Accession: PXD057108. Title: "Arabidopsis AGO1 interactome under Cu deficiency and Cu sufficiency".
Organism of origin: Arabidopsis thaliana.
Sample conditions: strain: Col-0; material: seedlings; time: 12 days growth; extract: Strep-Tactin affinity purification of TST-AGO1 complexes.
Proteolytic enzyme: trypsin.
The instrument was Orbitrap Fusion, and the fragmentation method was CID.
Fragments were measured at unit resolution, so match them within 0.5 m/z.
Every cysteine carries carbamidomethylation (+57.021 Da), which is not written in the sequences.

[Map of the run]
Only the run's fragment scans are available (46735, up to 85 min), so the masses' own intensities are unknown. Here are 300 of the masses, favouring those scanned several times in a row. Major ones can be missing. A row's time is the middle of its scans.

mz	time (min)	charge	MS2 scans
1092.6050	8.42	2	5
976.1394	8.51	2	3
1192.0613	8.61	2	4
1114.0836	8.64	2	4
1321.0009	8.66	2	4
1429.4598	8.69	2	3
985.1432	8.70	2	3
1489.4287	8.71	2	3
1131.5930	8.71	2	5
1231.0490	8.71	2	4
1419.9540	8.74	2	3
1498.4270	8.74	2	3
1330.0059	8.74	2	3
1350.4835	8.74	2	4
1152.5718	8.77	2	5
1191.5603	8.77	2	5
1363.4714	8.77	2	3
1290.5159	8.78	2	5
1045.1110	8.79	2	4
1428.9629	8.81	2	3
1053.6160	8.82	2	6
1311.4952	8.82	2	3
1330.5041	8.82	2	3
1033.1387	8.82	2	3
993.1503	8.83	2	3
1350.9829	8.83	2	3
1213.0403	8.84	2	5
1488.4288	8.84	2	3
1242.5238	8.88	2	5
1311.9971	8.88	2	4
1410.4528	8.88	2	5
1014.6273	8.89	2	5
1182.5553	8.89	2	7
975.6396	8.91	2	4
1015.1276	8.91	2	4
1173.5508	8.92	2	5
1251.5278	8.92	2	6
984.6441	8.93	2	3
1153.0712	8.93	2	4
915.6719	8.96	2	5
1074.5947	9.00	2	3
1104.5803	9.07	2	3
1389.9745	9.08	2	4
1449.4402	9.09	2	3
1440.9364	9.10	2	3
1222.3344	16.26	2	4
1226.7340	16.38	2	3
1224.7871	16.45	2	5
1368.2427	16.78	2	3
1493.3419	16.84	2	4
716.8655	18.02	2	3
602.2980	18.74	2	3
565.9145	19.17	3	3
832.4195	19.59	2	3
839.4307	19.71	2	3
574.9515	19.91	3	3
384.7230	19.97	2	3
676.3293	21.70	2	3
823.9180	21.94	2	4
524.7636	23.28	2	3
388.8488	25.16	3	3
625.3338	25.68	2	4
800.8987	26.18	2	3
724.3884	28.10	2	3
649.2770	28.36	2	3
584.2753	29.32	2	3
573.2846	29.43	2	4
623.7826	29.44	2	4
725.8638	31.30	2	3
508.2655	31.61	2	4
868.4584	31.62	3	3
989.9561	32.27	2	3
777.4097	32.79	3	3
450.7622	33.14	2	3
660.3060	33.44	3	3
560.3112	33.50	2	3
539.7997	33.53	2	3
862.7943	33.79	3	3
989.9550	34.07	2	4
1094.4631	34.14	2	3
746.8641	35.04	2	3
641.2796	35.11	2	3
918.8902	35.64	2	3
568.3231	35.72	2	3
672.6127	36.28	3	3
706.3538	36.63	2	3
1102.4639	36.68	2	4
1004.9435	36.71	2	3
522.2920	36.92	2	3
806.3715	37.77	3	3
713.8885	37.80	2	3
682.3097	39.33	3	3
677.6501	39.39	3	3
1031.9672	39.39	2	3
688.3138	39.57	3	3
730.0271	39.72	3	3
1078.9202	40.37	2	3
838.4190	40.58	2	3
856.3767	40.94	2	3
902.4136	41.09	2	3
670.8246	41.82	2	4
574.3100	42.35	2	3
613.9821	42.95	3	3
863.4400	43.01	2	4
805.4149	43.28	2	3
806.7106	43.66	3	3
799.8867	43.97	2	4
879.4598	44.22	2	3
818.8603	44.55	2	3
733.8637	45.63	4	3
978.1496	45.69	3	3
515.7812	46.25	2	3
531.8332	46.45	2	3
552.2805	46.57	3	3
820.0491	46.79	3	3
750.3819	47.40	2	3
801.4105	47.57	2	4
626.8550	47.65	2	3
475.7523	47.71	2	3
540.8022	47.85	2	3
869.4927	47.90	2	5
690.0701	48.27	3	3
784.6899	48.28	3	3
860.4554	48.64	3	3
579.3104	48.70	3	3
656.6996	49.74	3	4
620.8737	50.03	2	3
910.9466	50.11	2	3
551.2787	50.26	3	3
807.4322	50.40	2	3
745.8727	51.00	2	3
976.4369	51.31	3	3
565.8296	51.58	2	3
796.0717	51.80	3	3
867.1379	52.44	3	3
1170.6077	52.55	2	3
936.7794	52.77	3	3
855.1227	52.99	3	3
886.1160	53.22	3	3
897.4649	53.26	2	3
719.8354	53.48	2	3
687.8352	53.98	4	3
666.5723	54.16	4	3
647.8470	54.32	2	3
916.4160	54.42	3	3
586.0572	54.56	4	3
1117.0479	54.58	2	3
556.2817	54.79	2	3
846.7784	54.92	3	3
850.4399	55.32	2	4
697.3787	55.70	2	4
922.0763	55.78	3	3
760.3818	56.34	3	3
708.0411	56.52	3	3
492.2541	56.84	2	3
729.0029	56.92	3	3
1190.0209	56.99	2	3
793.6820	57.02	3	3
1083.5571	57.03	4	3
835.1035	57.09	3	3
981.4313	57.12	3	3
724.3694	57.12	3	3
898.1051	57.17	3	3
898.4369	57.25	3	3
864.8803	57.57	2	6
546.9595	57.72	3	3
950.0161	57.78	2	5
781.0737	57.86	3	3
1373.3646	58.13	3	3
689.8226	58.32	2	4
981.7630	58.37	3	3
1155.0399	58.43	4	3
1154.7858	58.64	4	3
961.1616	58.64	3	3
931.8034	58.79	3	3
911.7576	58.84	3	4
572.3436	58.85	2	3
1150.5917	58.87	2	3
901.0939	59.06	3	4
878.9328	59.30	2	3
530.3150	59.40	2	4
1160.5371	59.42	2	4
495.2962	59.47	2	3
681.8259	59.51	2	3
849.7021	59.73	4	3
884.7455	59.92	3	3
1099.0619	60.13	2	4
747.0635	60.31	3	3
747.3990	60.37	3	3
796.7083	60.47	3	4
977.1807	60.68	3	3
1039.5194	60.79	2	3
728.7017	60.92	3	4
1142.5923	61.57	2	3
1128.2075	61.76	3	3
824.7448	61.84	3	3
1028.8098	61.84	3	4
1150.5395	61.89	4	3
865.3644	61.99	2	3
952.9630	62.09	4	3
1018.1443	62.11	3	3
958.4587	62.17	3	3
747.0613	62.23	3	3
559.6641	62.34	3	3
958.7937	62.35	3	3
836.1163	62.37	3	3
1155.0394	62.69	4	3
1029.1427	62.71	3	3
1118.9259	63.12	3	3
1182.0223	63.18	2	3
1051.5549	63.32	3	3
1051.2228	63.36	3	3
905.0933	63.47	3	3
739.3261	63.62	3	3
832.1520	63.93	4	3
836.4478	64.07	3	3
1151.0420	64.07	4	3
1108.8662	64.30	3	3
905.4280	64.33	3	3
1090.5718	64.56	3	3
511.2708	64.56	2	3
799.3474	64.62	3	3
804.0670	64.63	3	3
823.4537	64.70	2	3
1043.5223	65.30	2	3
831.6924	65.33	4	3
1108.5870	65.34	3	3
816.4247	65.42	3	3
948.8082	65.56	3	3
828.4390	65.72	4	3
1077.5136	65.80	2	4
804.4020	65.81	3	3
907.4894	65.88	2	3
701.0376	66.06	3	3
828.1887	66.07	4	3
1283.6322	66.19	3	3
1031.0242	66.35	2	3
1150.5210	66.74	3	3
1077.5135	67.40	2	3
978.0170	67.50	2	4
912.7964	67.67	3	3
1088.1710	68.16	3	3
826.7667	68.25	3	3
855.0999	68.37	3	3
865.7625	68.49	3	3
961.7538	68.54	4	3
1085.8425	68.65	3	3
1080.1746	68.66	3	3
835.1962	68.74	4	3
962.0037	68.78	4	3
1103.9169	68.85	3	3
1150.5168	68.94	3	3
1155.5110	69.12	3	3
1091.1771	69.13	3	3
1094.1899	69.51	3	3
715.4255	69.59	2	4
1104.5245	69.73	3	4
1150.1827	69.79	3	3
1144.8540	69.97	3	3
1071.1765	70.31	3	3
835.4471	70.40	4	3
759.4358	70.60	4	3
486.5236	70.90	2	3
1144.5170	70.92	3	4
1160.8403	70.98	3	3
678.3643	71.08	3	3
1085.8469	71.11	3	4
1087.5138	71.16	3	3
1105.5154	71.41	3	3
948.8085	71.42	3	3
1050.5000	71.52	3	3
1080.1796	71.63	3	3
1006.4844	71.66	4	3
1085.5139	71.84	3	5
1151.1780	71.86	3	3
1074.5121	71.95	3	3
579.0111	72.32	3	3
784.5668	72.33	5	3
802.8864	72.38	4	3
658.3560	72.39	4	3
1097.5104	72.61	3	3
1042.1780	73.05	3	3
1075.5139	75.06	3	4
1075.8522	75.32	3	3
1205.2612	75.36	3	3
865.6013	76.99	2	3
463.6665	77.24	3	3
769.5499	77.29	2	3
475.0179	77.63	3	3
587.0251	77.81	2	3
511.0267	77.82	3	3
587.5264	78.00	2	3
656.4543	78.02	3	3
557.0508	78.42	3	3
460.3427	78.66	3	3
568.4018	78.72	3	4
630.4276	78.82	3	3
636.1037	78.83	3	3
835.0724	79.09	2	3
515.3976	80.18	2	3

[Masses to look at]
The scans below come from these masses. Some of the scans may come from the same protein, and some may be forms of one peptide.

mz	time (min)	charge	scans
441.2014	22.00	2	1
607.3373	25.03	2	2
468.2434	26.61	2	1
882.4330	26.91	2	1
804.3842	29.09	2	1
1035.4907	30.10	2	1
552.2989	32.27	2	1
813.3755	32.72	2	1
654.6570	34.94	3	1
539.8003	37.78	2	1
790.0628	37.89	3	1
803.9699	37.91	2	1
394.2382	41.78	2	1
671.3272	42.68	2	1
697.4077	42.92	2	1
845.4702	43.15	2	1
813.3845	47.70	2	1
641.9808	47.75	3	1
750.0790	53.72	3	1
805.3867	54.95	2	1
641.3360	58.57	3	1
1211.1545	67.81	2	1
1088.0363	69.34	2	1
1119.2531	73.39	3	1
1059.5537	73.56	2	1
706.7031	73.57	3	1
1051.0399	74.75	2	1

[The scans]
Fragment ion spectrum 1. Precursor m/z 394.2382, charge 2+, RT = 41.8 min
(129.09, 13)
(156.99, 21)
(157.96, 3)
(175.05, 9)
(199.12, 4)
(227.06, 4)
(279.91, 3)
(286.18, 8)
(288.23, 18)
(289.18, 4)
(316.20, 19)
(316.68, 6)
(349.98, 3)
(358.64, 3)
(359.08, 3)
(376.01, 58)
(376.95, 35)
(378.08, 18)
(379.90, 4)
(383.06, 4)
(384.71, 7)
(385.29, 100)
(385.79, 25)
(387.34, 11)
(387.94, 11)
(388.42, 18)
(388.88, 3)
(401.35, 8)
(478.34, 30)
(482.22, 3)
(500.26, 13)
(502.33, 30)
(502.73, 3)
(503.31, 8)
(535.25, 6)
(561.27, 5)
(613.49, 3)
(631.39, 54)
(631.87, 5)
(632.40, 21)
Peak annotations: 129.09 a2, 175.05 y1, 286.18 b3, 288.23 y2, 316.20 y5++, 385.29 prec-H2O++, 387.34 b4, 401.35 y3, 482.22 b5-H2O, 500.26 b5, 502.33 y4, 631.39 y5
Peptide: GVETLLR
ID confidence: 99%
Protein: SWIB complex BAF60b domain-containing protein (At4g22360, Q93YR5)

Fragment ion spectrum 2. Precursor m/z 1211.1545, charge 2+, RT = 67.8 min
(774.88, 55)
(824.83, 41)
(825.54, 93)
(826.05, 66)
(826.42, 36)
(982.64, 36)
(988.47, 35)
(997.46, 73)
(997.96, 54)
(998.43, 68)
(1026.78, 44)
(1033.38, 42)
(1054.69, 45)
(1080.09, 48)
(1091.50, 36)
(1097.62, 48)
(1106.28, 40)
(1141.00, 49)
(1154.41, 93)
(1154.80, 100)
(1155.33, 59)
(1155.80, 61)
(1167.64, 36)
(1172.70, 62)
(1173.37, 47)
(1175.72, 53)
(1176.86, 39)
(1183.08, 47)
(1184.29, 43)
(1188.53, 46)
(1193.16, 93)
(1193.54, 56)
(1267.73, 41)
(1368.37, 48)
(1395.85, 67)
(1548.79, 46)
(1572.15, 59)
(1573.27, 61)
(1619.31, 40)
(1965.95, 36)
Peak annotations: 1026.78 b10, 1097.62 y23++, 1154.80 y12, 1267.73 b13, 1395.85 y15
Peptide: QVSLPTATLDGPSPPVGALSSALSR
ID confidence: 60%
Protein: 1-deoxy-D-xylulose-5-phosphate synthase, chloroplastic (DXS, Q38854), if the peptide is right

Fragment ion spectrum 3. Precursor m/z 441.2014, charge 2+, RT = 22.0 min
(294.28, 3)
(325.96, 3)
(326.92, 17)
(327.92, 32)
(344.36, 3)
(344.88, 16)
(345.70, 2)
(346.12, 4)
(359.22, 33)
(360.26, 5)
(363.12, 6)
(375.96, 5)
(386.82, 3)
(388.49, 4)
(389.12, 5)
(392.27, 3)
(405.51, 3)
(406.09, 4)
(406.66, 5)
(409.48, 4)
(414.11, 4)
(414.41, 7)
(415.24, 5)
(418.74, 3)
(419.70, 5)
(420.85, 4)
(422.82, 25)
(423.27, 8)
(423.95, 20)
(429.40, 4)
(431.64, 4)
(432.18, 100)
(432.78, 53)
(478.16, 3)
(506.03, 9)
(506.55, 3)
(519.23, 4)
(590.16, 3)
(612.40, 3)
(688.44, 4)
Peak annotations: 359.22 y3, 360.26 y3 isotope, 363.12 b3, 432.18 prec-H2O++, 506.03 b4-NH3, 519.23 y4
Peptide: QYACPSR
ID confidence: 85%
Protein: Splicing factor-like protein 1 (SF1, Q9LU44)

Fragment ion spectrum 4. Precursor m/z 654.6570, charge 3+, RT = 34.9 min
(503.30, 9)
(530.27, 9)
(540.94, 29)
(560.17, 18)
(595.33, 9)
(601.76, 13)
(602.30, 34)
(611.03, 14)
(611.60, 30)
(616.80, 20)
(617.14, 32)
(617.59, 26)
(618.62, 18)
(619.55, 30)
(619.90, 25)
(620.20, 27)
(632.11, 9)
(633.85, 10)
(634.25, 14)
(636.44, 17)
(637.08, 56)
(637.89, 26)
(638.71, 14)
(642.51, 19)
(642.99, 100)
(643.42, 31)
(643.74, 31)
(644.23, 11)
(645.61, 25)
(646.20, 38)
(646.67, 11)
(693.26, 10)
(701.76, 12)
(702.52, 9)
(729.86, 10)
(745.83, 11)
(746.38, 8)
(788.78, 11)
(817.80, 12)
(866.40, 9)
Peak annotations: none
Peptide: none found

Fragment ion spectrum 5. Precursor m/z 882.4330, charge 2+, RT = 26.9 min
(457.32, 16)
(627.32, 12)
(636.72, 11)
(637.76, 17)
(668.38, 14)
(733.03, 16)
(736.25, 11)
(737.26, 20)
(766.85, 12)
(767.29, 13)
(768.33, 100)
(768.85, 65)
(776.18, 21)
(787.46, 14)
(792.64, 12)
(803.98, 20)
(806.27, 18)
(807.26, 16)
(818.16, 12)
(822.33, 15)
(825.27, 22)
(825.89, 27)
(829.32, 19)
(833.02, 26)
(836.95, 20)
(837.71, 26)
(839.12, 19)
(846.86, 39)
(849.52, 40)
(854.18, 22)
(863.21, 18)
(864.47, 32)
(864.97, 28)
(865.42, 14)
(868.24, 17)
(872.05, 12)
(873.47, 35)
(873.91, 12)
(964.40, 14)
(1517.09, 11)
Peak annotations: 668.38 y11++, 733.03 y12++, 736.25 y6, 833.02 y14++, 849.52 y7, 873.47 prec-H2O++, 964.40 y8
Peptide: VLSENKEDLSDCAKR
ID confidence: 99%
Protein: Probable prolyl 4-hydroxylase 4 (P4H4, Q8LAN3)

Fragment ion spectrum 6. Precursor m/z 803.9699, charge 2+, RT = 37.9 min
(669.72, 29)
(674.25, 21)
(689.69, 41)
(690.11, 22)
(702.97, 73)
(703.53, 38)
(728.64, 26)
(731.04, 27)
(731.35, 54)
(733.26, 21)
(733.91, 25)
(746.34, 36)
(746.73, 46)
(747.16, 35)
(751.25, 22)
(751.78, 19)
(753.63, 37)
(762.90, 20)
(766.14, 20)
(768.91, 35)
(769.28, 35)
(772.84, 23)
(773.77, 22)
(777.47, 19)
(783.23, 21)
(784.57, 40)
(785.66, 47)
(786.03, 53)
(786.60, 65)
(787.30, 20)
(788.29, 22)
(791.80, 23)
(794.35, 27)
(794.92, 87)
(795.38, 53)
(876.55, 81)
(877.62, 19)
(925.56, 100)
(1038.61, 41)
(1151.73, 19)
Peak annotations: 702.97 y13++, 753.63 y14++, 788.29 y7, 794.92 prec-H2O++, 925.56 y8, 1038.61 y9, 1151.73 y10
Peptide: TTGPVLIHVVTEKGR
ID confidence: 99%
Protein: 1-deoxy-D-xylulose-5-phosphate synthase, chloroplastic (DXS, Q38854)

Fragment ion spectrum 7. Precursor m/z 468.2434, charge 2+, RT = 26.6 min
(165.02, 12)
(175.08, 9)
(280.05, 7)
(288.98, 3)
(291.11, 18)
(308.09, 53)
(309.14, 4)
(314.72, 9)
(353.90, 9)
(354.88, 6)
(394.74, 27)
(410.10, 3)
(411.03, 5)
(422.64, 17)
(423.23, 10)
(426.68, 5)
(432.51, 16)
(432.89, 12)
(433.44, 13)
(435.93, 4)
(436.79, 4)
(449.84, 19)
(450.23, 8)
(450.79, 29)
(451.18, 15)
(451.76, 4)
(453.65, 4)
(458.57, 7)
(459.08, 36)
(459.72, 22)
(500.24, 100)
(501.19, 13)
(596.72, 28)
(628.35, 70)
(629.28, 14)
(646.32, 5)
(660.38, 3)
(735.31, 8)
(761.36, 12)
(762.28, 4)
Peak annotations: 175.08 y1, 280.05 a2, 308.09 b2, 314.72 y5++ or b5-H2O++, 394.74 y6++, 459.08 prec-H2O++, 500.24 y4, 501.19 y4 isotope, 628.35 y5, 646.32 b5, 761.36 b6, 762.28 b6 isotope
Peptide: FCKPLDR
ID confidence: 98%
Protein: 1-deoxy-D-xylulose-5-phosphate synthase, chloroplastic (DXS, Q38854)

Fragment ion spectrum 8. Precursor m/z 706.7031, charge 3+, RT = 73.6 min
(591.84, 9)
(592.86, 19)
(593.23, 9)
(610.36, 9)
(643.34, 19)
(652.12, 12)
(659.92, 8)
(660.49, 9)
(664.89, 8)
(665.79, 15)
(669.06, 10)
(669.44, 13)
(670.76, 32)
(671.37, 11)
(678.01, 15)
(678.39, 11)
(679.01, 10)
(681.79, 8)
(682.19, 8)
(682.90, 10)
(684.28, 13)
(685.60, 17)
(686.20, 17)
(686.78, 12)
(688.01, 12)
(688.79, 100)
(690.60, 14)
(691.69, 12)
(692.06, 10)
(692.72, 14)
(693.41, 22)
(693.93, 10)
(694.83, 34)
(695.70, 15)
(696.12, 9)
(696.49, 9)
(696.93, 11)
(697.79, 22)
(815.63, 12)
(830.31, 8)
Peak annotations: none
Peptide: QSDPSSLTSLSSIVQQLEAK
ID confidence: 60%
Protein: SWIB complex BAF60b domain-containing protein (At4g22360, Q93YR5), if the peptide is right

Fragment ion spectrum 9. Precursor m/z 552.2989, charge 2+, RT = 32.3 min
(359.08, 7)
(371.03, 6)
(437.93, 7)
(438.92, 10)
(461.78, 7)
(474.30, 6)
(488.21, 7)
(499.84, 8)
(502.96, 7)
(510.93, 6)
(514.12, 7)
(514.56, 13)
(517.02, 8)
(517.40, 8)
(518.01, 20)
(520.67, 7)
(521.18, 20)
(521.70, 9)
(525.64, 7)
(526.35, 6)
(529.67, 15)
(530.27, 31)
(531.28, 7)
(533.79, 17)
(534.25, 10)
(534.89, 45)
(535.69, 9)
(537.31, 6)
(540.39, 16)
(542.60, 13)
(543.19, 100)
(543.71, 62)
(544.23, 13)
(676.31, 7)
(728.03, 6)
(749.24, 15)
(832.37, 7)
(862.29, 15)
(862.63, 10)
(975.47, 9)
Peak annotations: 359.08 y3, 474.30 y4, 488.21 y8++, 543.19 prec-H2O++, 749.24 y6, 862.29 y7, 975.47 y8
Peptide: KIICDDALR
ID confidence: 80%
Protein: SWIB complex BAF60b domain-containing protein (At4g22360, Q93YR5), if the peptide is right

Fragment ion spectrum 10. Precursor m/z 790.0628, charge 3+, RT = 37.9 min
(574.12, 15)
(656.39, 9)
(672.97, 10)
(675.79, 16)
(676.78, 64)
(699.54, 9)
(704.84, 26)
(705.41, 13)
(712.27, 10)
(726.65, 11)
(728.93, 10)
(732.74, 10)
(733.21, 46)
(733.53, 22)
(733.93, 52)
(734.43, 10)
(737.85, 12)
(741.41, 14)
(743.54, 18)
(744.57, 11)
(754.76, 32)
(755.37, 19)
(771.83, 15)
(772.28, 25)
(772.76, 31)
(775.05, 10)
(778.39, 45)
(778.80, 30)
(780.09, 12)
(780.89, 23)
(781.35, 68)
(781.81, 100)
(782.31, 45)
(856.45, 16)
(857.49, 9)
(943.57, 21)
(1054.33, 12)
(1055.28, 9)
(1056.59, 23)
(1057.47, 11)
Peak annotations: 656.39 y6, 733.93 y15++, 743.54 y7, 744.57 y7 isotope, 856.45 y8, 857.49 y8 isotope, 943.57 y9, 1056.59 y21++
Peptide: QQQSSVMLSHGGNASLSVNQAPK
ID confidence: 90%
Protein: SWIB complex BAF60b domain-containing protein (At4g22360, Q93YR5)

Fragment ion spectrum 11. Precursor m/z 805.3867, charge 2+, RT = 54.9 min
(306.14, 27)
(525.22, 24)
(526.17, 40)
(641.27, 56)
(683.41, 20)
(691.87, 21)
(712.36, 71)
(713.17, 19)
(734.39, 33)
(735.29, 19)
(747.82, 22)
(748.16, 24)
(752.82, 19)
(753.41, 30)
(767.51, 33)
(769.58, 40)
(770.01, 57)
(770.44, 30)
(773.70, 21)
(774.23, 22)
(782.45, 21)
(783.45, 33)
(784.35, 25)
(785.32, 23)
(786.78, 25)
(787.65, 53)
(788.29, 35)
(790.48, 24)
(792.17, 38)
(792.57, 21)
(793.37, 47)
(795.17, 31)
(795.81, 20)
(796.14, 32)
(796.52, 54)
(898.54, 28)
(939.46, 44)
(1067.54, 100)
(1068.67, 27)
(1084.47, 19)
Peak annotations: 306.14 y2, 525.22 b6-H2O or y9-H2O++, 526.17 y4, 641.27 y5, 712.36 y6, 713.17 y6 isotope, 734.39 y13++, 770.01 y14++, 796.52 prec-H2O++, 898.54 b9, 939.46 y8, 1067.54 y9, 1068.67 y9 isotope, 1084.47 b11
Peptide: AAEASIQNLADGYMR
ID confidence: 99%
Protein: RNA polymerase II C-terminal domain phosphatase-like 1 (CPL1, Q5YDB6)

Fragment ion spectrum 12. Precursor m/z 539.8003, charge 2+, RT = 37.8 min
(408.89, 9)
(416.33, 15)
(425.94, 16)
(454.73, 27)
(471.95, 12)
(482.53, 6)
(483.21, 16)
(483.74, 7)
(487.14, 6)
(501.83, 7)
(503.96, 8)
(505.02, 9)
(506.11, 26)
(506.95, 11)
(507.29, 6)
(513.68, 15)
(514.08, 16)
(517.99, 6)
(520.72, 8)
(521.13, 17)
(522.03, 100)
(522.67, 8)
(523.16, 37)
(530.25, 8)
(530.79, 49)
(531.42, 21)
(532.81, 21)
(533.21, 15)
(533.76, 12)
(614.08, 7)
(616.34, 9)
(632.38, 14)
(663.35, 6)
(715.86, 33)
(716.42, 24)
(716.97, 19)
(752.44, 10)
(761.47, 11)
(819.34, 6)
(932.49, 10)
Peak annotations: 416.33 y3, 454.73 y7++, 530.25 b5-H2O, 530.79 prec-H2O++, 632.38 y5, 663.35 b6, 761.47 y6, 819.34 b7, 932.49 b8
Peptide: LGFETDRLK
ID confidence: 99%
Protein: tRNA uridine 5-carboxymethylaminomethyl modification enzyme C-terminal subdomain domain-containing protein (AXX17_At2g08580, A0A178VS88)

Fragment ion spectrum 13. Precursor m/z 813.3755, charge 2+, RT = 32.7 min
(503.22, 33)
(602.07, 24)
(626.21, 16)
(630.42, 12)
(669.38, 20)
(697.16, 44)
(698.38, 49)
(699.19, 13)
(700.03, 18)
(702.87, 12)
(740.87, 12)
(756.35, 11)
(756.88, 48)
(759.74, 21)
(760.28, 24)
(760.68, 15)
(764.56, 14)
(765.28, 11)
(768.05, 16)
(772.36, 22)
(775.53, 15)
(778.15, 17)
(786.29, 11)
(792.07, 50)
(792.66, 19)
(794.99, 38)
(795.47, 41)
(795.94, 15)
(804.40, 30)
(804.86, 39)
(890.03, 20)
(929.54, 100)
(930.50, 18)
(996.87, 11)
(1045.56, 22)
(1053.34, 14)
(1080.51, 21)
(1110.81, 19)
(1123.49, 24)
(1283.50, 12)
Peak annotations: 503.22 y4 or b5, 697.16 b7, 756.88 y14++, 804.40 prec-H2O++, 929.54 y8, 930.50 y8 isotope, 1123.49 b11 or y10, 1283.50 b12
Peptide: ICGDGGHPTIDCPVK
ID confidence: 90%
Protein: Splicing factor-like protein 1 (SF1, Q9LU44)

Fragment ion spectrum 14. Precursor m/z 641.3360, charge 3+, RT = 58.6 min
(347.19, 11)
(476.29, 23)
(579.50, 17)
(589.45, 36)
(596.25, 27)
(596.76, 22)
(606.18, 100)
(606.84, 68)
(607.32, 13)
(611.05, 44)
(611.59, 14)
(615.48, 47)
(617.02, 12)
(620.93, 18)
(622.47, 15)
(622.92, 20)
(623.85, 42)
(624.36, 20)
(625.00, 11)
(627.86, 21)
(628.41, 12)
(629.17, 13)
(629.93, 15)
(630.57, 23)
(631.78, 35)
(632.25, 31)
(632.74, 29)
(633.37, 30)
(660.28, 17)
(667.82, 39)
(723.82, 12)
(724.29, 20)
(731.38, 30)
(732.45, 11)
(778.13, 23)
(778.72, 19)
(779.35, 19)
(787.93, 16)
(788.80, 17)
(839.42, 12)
Peak annotations: 347.19 y3, 476.29 y4, 589.45 y5, 596.25 b11++, 631.78 b12++, 660.28 y6, 667.82 b13++, 731.38 y7 or b7-H2O
Peptide: EVTGAKYDDLVAAIETAR
ID confidence: 90%
Protein: Thioredoxin F1, chloroplastic (At3g02730, Q9XFH8)

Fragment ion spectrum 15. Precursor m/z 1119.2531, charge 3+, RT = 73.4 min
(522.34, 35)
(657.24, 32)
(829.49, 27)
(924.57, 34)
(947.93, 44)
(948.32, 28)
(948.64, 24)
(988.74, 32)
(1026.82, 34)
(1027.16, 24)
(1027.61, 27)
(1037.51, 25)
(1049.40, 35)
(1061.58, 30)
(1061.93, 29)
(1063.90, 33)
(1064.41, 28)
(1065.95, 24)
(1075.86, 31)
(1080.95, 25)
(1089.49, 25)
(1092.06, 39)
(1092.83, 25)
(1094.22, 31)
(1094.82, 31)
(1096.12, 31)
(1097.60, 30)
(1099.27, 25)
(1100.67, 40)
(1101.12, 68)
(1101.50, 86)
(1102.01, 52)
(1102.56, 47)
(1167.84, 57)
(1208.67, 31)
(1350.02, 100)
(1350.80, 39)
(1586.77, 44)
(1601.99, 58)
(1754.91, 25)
Peak annotations: 657.24 b6, 924.57 y9, 948.32 b28+++, 988.74 y30+++, 1027.16 y31+++, 1094.82 b21++, 1167.84 y12, 1350.02 y27++, 1601.99 y16
Peptide: YIDHGAPADQLAEAGLMPSHIAATALNLIGAPR via the M+1 peak
ID confidence: 40%
Protein: 1-deoxy-D-xylulose-5-phosphate synthase, chloroplastic (DXS, Q38854), if the peptide is right

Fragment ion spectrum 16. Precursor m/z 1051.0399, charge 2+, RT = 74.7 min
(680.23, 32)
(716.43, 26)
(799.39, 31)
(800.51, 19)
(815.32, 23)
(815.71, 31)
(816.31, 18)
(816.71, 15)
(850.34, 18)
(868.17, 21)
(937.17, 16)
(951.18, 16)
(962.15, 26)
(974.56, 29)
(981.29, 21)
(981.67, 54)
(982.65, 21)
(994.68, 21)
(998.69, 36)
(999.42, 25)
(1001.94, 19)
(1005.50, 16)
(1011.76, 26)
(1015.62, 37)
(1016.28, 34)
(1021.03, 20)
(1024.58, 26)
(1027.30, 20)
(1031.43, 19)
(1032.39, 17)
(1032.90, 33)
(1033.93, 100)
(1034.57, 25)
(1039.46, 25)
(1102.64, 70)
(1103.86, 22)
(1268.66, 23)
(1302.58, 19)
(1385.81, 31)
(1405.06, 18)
Peak annotations: 680.23 b7-H2O, 716.43 y6, 799.39 b8, 800.51 b8 isotope, 999.42 b10, 1015.62 y9, 1102.64 y10, 1268.66 b13-H2O, 1385.81 b14
Peptide: (pyro)-QSDPSSLTSLSSIVQQLEAK
ID confidence: 90%
Protein: SWIB complex BAF60b domain-containing protein (At4g22360, Q93YR5)

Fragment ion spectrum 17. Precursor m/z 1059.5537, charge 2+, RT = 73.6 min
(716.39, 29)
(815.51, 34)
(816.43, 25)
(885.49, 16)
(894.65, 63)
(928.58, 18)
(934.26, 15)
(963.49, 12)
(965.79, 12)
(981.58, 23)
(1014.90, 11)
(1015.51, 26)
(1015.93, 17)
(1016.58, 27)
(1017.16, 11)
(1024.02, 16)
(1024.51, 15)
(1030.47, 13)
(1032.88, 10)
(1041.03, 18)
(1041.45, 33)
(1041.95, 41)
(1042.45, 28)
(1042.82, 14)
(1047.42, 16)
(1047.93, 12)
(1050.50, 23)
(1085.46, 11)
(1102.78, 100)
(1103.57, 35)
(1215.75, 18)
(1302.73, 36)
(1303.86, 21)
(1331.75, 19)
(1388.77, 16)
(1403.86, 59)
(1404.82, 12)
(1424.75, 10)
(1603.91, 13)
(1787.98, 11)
Relative to scan 16, the neutral mass is about 17.03 Da heavier. Shared peaks include that scan's y6, y9 and y10. Moved by the same mass: that scan's b8 to 816.43, b10 to 1016.58.
Peak annotations: 716.39 y6, 815.51 y7, 816.43 b8, 885.49 b9-H2O, 894.65 y17++, 928.58 y8, 1015.51 y9, 1016.58 b10, 1050.50 prec-H2O++, 1102.78 y10, 1215.75 y11, 1302.73 y12, 1303.86 y12 isotope, 1403.86 y13, 1404.82 y13 isotope, 1603.91 y15, 1787.98 y17
Peptide: QSDPSSLTSLSSIVQQLEAK
ID confidence: 98%
Protein: SWIB complex BAF60b domain-containing protein (At4g22360, Q93YR5)

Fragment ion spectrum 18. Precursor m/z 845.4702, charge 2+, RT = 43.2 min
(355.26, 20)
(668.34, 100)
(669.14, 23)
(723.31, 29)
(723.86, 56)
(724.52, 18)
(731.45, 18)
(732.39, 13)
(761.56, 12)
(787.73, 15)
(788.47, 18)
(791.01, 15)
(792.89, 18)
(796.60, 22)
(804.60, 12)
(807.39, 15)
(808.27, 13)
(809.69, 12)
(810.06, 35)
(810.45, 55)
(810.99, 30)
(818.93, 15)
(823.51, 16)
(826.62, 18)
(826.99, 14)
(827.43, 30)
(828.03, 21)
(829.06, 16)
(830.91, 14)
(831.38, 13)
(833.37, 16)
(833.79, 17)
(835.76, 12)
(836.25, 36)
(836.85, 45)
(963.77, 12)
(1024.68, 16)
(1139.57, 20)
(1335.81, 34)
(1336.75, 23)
Peak annotations: 355.26 b3, 668.34 y11++, 796.60 y6, 836.85 prec-H2O++, 1024.68 y8, 1139.57 y9, 1335.81 y11, 1336.75 y11 isotope
Peptide: LLQPVDEVLNEHKR
ID confidence: 90%
Protein: Splicing factor-like protein 1 (SF1, Q9LU44)

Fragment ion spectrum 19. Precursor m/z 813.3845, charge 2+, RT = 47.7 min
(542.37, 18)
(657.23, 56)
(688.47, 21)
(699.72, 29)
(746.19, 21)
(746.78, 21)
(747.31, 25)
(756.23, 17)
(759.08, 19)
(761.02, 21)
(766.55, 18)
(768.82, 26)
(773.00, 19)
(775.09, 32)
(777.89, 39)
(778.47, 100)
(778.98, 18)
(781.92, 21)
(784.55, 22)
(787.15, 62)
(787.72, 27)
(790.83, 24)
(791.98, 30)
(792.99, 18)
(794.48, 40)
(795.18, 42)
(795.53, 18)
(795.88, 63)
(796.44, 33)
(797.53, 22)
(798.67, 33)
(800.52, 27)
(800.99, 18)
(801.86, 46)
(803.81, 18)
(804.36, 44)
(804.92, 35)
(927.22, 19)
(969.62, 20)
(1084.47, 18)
Against scan 11, the neutral mass is about 16.00 Da heavier. Shared peaks include that scan's b11. Moved by the same mass, divided by the ion's charge: scan 11's y5 to 657.23, y14++ to 777.89.
Peak annotations: 542.37 y4 or y9++, 657.23 y5, 777.89 y14++, 804.36 prec-H2O++, 969.62 b10, 1084.47 b11
Peptide: AAEASIQNLADGYM(ox)R
ID confidence: 60%
Protein: RNA polymerase II C-terminal domain phosphatase-like 1 (CPL1, Q5YDB6), if the peptide is right

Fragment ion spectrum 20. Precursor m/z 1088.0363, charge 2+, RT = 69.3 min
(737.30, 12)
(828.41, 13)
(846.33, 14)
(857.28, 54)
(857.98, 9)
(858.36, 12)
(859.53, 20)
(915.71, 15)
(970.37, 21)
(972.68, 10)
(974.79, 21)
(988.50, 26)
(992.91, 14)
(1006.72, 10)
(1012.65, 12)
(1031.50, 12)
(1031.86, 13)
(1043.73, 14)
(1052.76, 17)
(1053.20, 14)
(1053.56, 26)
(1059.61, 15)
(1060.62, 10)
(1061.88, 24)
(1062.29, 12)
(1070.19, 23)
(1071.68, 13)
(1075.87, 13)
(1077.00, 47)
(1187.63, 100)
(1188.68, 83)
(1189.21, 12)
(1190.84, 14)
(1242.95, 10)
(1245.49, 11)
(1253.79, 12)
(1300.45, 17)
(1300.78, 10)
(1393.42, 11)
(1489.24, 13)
Peak annotations: none
Peptide: no peptide assigned

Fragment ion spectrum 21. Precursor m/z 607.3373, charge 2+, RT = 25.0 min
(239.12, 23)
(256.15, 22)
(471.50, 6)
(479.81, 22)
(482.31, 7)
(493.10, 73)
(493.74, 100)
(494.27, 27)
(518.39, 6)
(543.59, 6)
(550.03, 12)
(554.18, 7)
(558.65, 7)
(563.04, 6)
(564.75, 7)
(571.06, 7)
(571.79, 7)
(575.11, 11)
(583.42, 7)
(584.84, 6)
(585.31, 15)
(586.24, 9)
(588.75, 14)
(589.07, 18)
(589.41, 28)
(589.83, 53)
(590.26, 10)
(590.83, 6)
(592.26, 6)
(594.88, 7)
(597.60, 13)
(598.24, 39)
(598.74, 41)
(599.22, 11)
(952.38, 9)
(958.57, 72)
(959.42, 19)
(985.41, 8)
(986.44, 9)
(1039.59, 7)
Peak annotations: 239.12 b2-NH3, 256.15 b2, 479.81 y9++, 482.31 b4, 518.39 y5, 583.42 b5, 598.74 prec-H2O++, 952.38 b9, 958.57 y9, 959.42 y9 isotope, 1039.59 b10
Peptide: VRPETIGQASR
ID confidence: 99%
Protein: tRNA uridine 5-carboxymethylaminomethyl modification enzyme C-terminal subdomain domain-containing protein (AXX17_At2g08580, A0A178VS88)

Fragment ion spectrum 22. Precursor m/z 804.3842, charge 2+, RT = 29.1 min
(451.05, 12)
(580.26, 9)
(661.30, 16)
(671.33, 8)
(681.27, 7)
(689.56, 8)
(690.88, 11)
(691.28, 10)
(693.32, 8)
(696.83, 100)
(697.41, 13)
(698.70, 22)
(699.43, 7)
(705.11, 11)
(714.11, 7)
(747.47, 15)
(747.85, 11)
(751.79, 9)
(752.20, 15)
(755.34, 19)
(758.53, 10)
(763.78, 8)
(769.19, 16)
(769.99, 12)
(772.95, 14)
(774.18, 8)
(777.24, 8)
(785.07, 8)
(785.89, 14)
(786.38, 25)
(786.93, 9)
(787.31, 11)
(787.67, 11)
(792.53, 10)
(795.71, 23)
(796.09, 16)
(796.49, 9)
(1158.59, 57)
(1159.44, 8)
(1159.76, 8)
Peak annotations: 580.26 y5, 671.33 b6, 693.32 y6, 795.71 prec-H2O++
Peptide: VLSENKEDLSDCAK
ID confidence: 90%
Protein: Probable prolyl 4-hydroxylase 4 (P4H4, Q8LAN3)

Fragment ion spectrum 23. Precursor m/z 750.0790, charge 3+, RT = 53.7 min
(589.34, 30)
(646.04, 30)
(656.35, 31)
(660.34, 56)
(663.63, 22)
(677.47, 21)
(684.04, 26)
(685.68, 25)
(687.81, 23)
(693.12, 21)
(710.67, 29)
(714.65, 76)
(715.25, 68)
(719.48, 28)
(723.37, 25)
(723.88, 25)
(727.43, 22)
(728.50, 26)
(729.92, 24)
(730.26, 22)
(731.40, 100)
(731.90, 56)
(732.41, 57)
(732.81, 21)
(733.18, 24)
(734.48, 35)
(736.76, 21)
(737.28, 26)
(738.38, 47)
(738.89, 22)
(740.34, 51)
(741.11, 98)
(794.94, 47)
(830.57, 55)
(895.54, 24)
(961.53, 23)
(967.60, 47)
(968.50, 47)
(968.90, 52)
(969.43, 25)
Compared with scan 14, this peptide measures about 326.23 Da heavier. Shared peaks include that scan's y5 and y6. Shifted by that mass, divided by the ion's charge: that scan's b12++ to 794.94 (b15++ here).
Peak annotations: 589.34 y5, 656.35 b6, 660.34 y6, 731.40 y7, 794.94 b15++, 830.57 y8 or b16++, 895.54 b9-NH3, 961.53 y18++
Peptide: VVKEVTGAKYDDLVAAIETAR
ID confidence: 90%
Protein: Thioredoxin F1, chloroplastic (At3g02730, Q9XFH8)

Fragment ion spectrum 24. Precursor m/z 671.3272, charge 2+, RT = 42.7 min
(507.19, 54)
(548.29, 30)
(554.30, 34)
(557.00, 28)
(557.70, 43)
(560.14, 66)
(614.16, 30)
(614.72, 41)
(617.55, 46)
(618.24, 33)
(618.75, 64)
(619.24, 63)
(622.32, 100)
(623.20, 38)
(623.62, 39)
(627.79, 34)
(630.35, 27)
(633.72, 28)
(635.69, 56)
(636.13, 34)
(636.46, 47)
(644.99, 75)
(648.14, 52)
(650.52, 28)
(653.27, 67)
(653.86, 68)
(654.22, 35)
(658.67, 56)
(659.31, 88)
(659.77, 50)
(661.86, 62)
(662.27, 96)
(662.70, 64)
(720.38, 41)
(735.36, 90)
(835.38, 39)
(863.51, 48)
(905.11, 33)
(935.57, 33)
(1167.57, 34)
Peak annotations: 507.19 y4, 554.30 y9++, 622.32 y5, 623.20 y5 isotope, 627.79 y10++, 662.27 prec-H2O++, 720.38 b6, 735.36 y6, 835.38 b7, 863.51 y7, 1167.57 b10
Peptide: SFEDKIDGFQR
ID confidence: 99%
Protein: RNA polymerase II C-terminal domain phosphatase-like 1 (CPL1, Q5YDB6)

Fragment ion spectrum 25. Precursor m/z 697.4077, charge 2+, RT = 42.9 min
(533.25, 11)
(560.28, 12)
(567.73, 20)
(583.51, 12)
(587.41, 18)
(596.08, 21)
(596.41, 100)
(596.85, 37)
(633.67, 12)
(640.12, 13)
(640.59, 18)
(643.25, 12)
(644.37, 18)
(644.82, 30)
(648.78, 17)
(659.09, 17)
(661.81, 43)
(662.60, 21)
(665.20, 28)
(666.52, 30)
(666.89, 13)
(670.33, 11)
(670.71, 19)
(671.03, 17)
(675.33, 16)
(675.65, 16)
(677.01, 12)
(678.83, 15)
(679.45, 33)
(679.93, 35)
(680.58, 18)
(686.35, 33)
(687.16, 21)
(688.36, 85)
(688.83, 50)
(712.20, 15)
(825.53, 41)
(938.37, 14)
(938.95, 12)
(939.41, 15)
Compared with scan 6, this peptide measures about 213.12 Da lighter. Moved by the same mass, divided by the ion's charge: that scan's y8 to 712.20 (y6 here), y9 to 825.53 (y7 here), y10 to 938.37 (y8 here), y13++ to 596.41 (y11++ here).
Peak annotations: 596.41 y11++, 688.36 prec-H2O++, 712.20 y6, 825.53 y7, 938.37 y8
Peptide: TTGPVLIHVVTEK
ID confidence: 99%
Protein: 1-deoxy-D-xylulose-5-phosphate synthase, chloroplastic (DXS, Q38854)

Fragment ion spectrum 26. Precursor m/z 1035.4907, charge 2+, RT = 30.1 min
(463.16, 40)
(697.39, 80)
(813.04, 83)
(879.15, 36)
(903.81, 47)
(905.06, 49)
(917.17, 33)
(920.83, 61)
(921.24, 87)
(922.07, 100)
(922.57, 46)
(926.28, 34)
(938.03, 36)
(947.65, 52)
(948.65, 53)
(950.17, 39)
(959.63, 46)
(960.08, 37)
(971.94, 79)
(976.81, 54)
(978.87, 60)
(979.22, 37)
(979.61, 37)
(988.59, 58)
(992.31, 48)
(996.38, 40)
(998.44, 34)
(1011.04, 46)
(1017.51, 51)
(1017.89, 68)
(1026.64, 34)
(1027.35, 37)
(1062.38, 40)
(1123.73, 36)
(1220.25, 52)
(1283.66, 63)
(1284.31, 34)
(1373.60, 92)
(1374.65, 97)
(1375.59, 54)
Compared with scan 13, the neutral mass is about 444.23 Da heavier. Recurring here: scan 13's b7 and b12. Moved by the same mass, divided by the ion's charge: that scan's y8 to 1373.60 (y13 here), y14++ to 979.22 (y19++ here).
Peak annotations: 463.16 y5, 697.39 b7, 813.04 y16++, 947.65 y9, 979.22 y19++, 1026.64 prec-H2O++, 1062.38 y10, 1123.73 b11, 1283.66 b12, 1373.60 y13, 1374.65 y13 isotope
Peptide: ICGDGGHPTIDCPVKGTTGK
ID confidence: 90%
Protein: Splicing factor-like protein 1 (SF1, Q9LU44)

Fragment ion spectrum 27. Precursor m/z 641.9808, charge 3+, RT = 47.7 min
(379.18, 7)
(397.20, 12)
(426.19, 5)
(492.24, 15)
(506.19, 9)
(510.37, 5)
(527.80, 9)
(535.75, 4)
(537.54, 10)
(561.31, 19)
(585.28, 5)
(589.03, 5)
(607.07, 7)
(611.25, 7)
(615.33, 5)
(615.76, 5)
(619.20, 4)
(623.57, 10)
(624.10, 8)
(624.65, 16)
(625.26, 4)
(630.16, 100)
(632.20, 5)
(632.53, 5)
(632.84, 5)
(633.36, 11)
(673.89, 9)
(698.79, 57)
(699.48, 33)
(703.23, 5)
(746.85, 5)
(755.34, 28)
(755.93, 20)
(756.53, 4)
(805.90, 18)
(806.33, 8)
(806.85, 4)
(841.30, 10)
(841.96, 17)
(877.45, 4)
Peak annotations: 397.20 b4-H2O, 506.19 y7++, 510.37 b5-H2O, 561.31 y14+++, 611.25 y4, 698.79 y11++, 755.34 y12++, 805.90 y13++, 841.30 y14++
Peptide: ELATLNGTIRDEEFCR
ID confidence: 99%
Protein: Splicing factor-like protein 1 (SF1, Q9LU44)

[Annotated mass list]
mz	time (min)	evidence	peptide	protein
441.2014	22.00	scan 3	QYACPSR	SF1
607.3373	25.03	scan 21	VRPETIGQASR	tRNA uridine 5-carboxymethylaminomethyl modification enzyme C-terminal subdomain domain-containing protein (A0A178VS88)
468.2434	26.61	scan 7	FCKPLDR	DXS
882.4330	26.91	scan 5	VLSENKEDLSDCAKR	P4H4
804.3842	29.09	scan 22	VLSENKEDLSDCAK	P4H4
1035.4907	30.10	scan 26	ICGDGGHPTIDCPVKGTTGK	SF1
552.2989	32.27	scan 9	KIICDDALR (uncertain)	SWIB complex BAF60b domain-containing protein (Q93YR5), if the peptide is right
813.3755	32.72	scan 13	ICGDGGHPTIDCPVK	SF1
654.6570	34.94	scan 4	unassigned	-
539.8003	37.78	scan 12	LGFETDRLK	tRNA uridine 5-carboxymethylaminomethyl modification enzyme C-terminal subdomain domain-containing protein (A0A178VS88)
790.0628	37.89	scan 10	QQQSSVMLSHGGNASLSVNQAPK	SWIB complex BAF60b domain-containing protein (Q93YR5)
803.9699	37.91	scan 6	TTGPVLIHVVTEKGR	DXS
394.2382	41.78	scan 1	GVETLLR	SWIB complex BAF60b domain-containing protein (Q93YR5)
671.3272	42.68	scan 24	SFEDKIDGFQR	CPL1
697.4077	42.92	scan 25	TTGPVLIHVVTEK	DXS
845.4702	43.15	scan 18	LLQPVDEVLNEHKR	SF1
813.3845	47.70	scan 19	AAEASIQNLADGYM(ox)R (uncertain)	CPL1, if the peptide is right
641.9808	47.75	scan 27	ELATLNGTIRDEEFCR	SF1
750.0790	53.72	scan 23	VVKEVTGAKYDDLVAAIETAR	At3g02730
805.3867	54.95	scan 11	AAEASIQNLADGYMR	CPL1
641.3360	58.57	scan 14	EVTGAKYDDLVAAIETAR	At3g02730
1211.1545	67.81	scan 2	QVSLPTATLDGPSPPVGALSSALSR (uncertain)	DXS, if the peptide is right
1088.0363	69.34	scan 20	unassigned	-
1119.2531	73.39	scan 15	YIDHGAPADQLAEAGLMPSHIAATALNLIGAPR via the M+1 peak (only a guess)	DXS, if the peptide is right
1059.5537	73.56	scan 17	QSDPSSLTSLSSIVQQLEAK	SWIB complex BAF60b domain-containing protein (Q93YR5)
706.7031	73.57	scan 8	QSDPSSLTSLSSIVQQLEAK (uncertain)	SWIB complex BAF60b domain-containing protein (Q93YR5), if the peptide is right
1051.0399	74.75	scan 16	(pyro)-QSDPSSLTSLSSIVQQLEAK	SWIB complex BAF60b domain-containing protein (Q93YR5)

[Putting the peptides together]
- Scans 1, 10, 16 and 17: 3 peptides of SWIB complex BAF60b domain-containing protein (At4g22360, Q93YR5). These scans cover residues 10-36 and 159-181 of its 385 residues. Scans 8 and 9 may belong here too.
- Scans 3, 13, 18, 26 and 27: 5 peptides of Splicing factor-like protein 1 (SF1, Q9LU44). These scans cover residues 331-344, 349-364, 373-379 and 391-410 of its 804 residues.
- Scans 5 and 22: 2 peptides of Probable prolyl 4-hydroxylase 4 (P4H4, Q8LAN3). These scans cover residues 183-197 of its 298 residues.
- Scans 6, 7 and 25: 3 peptides of 1-deoxy-D-xylulose-5-phosphate synthase, chloroplastic (DXS, Q38854). These scans cover residues 352-366 and 622-628 of its 717 residues. Scans 2 and 15 may belong here too.
- Scans 11 and 24: 2 peptides of RNA polymerase II C-terminal domain phosphatase-like 1 (CPL1, Q5YDB6). These scans cover residues 174-184 and 782-796 of its 967 residues. Scan 19 may belong here too.
- Scans 12 and 21: 2 peptides of tRNA uridine 5-carboxymethylaminomethyl modification enzyme C-terminal subdomain domain-containing protein (AXX17_At2g08580, A0A178VS88). These scans cover residues 656-664 and 1059-1069 of its 1122 residues.
- Scans 14 and 23: 2 peptides of Thioredoxin F1, chloroplastic (At3g02730, Q9XFH8). These scans cover residues 153-173 of its 178 residues.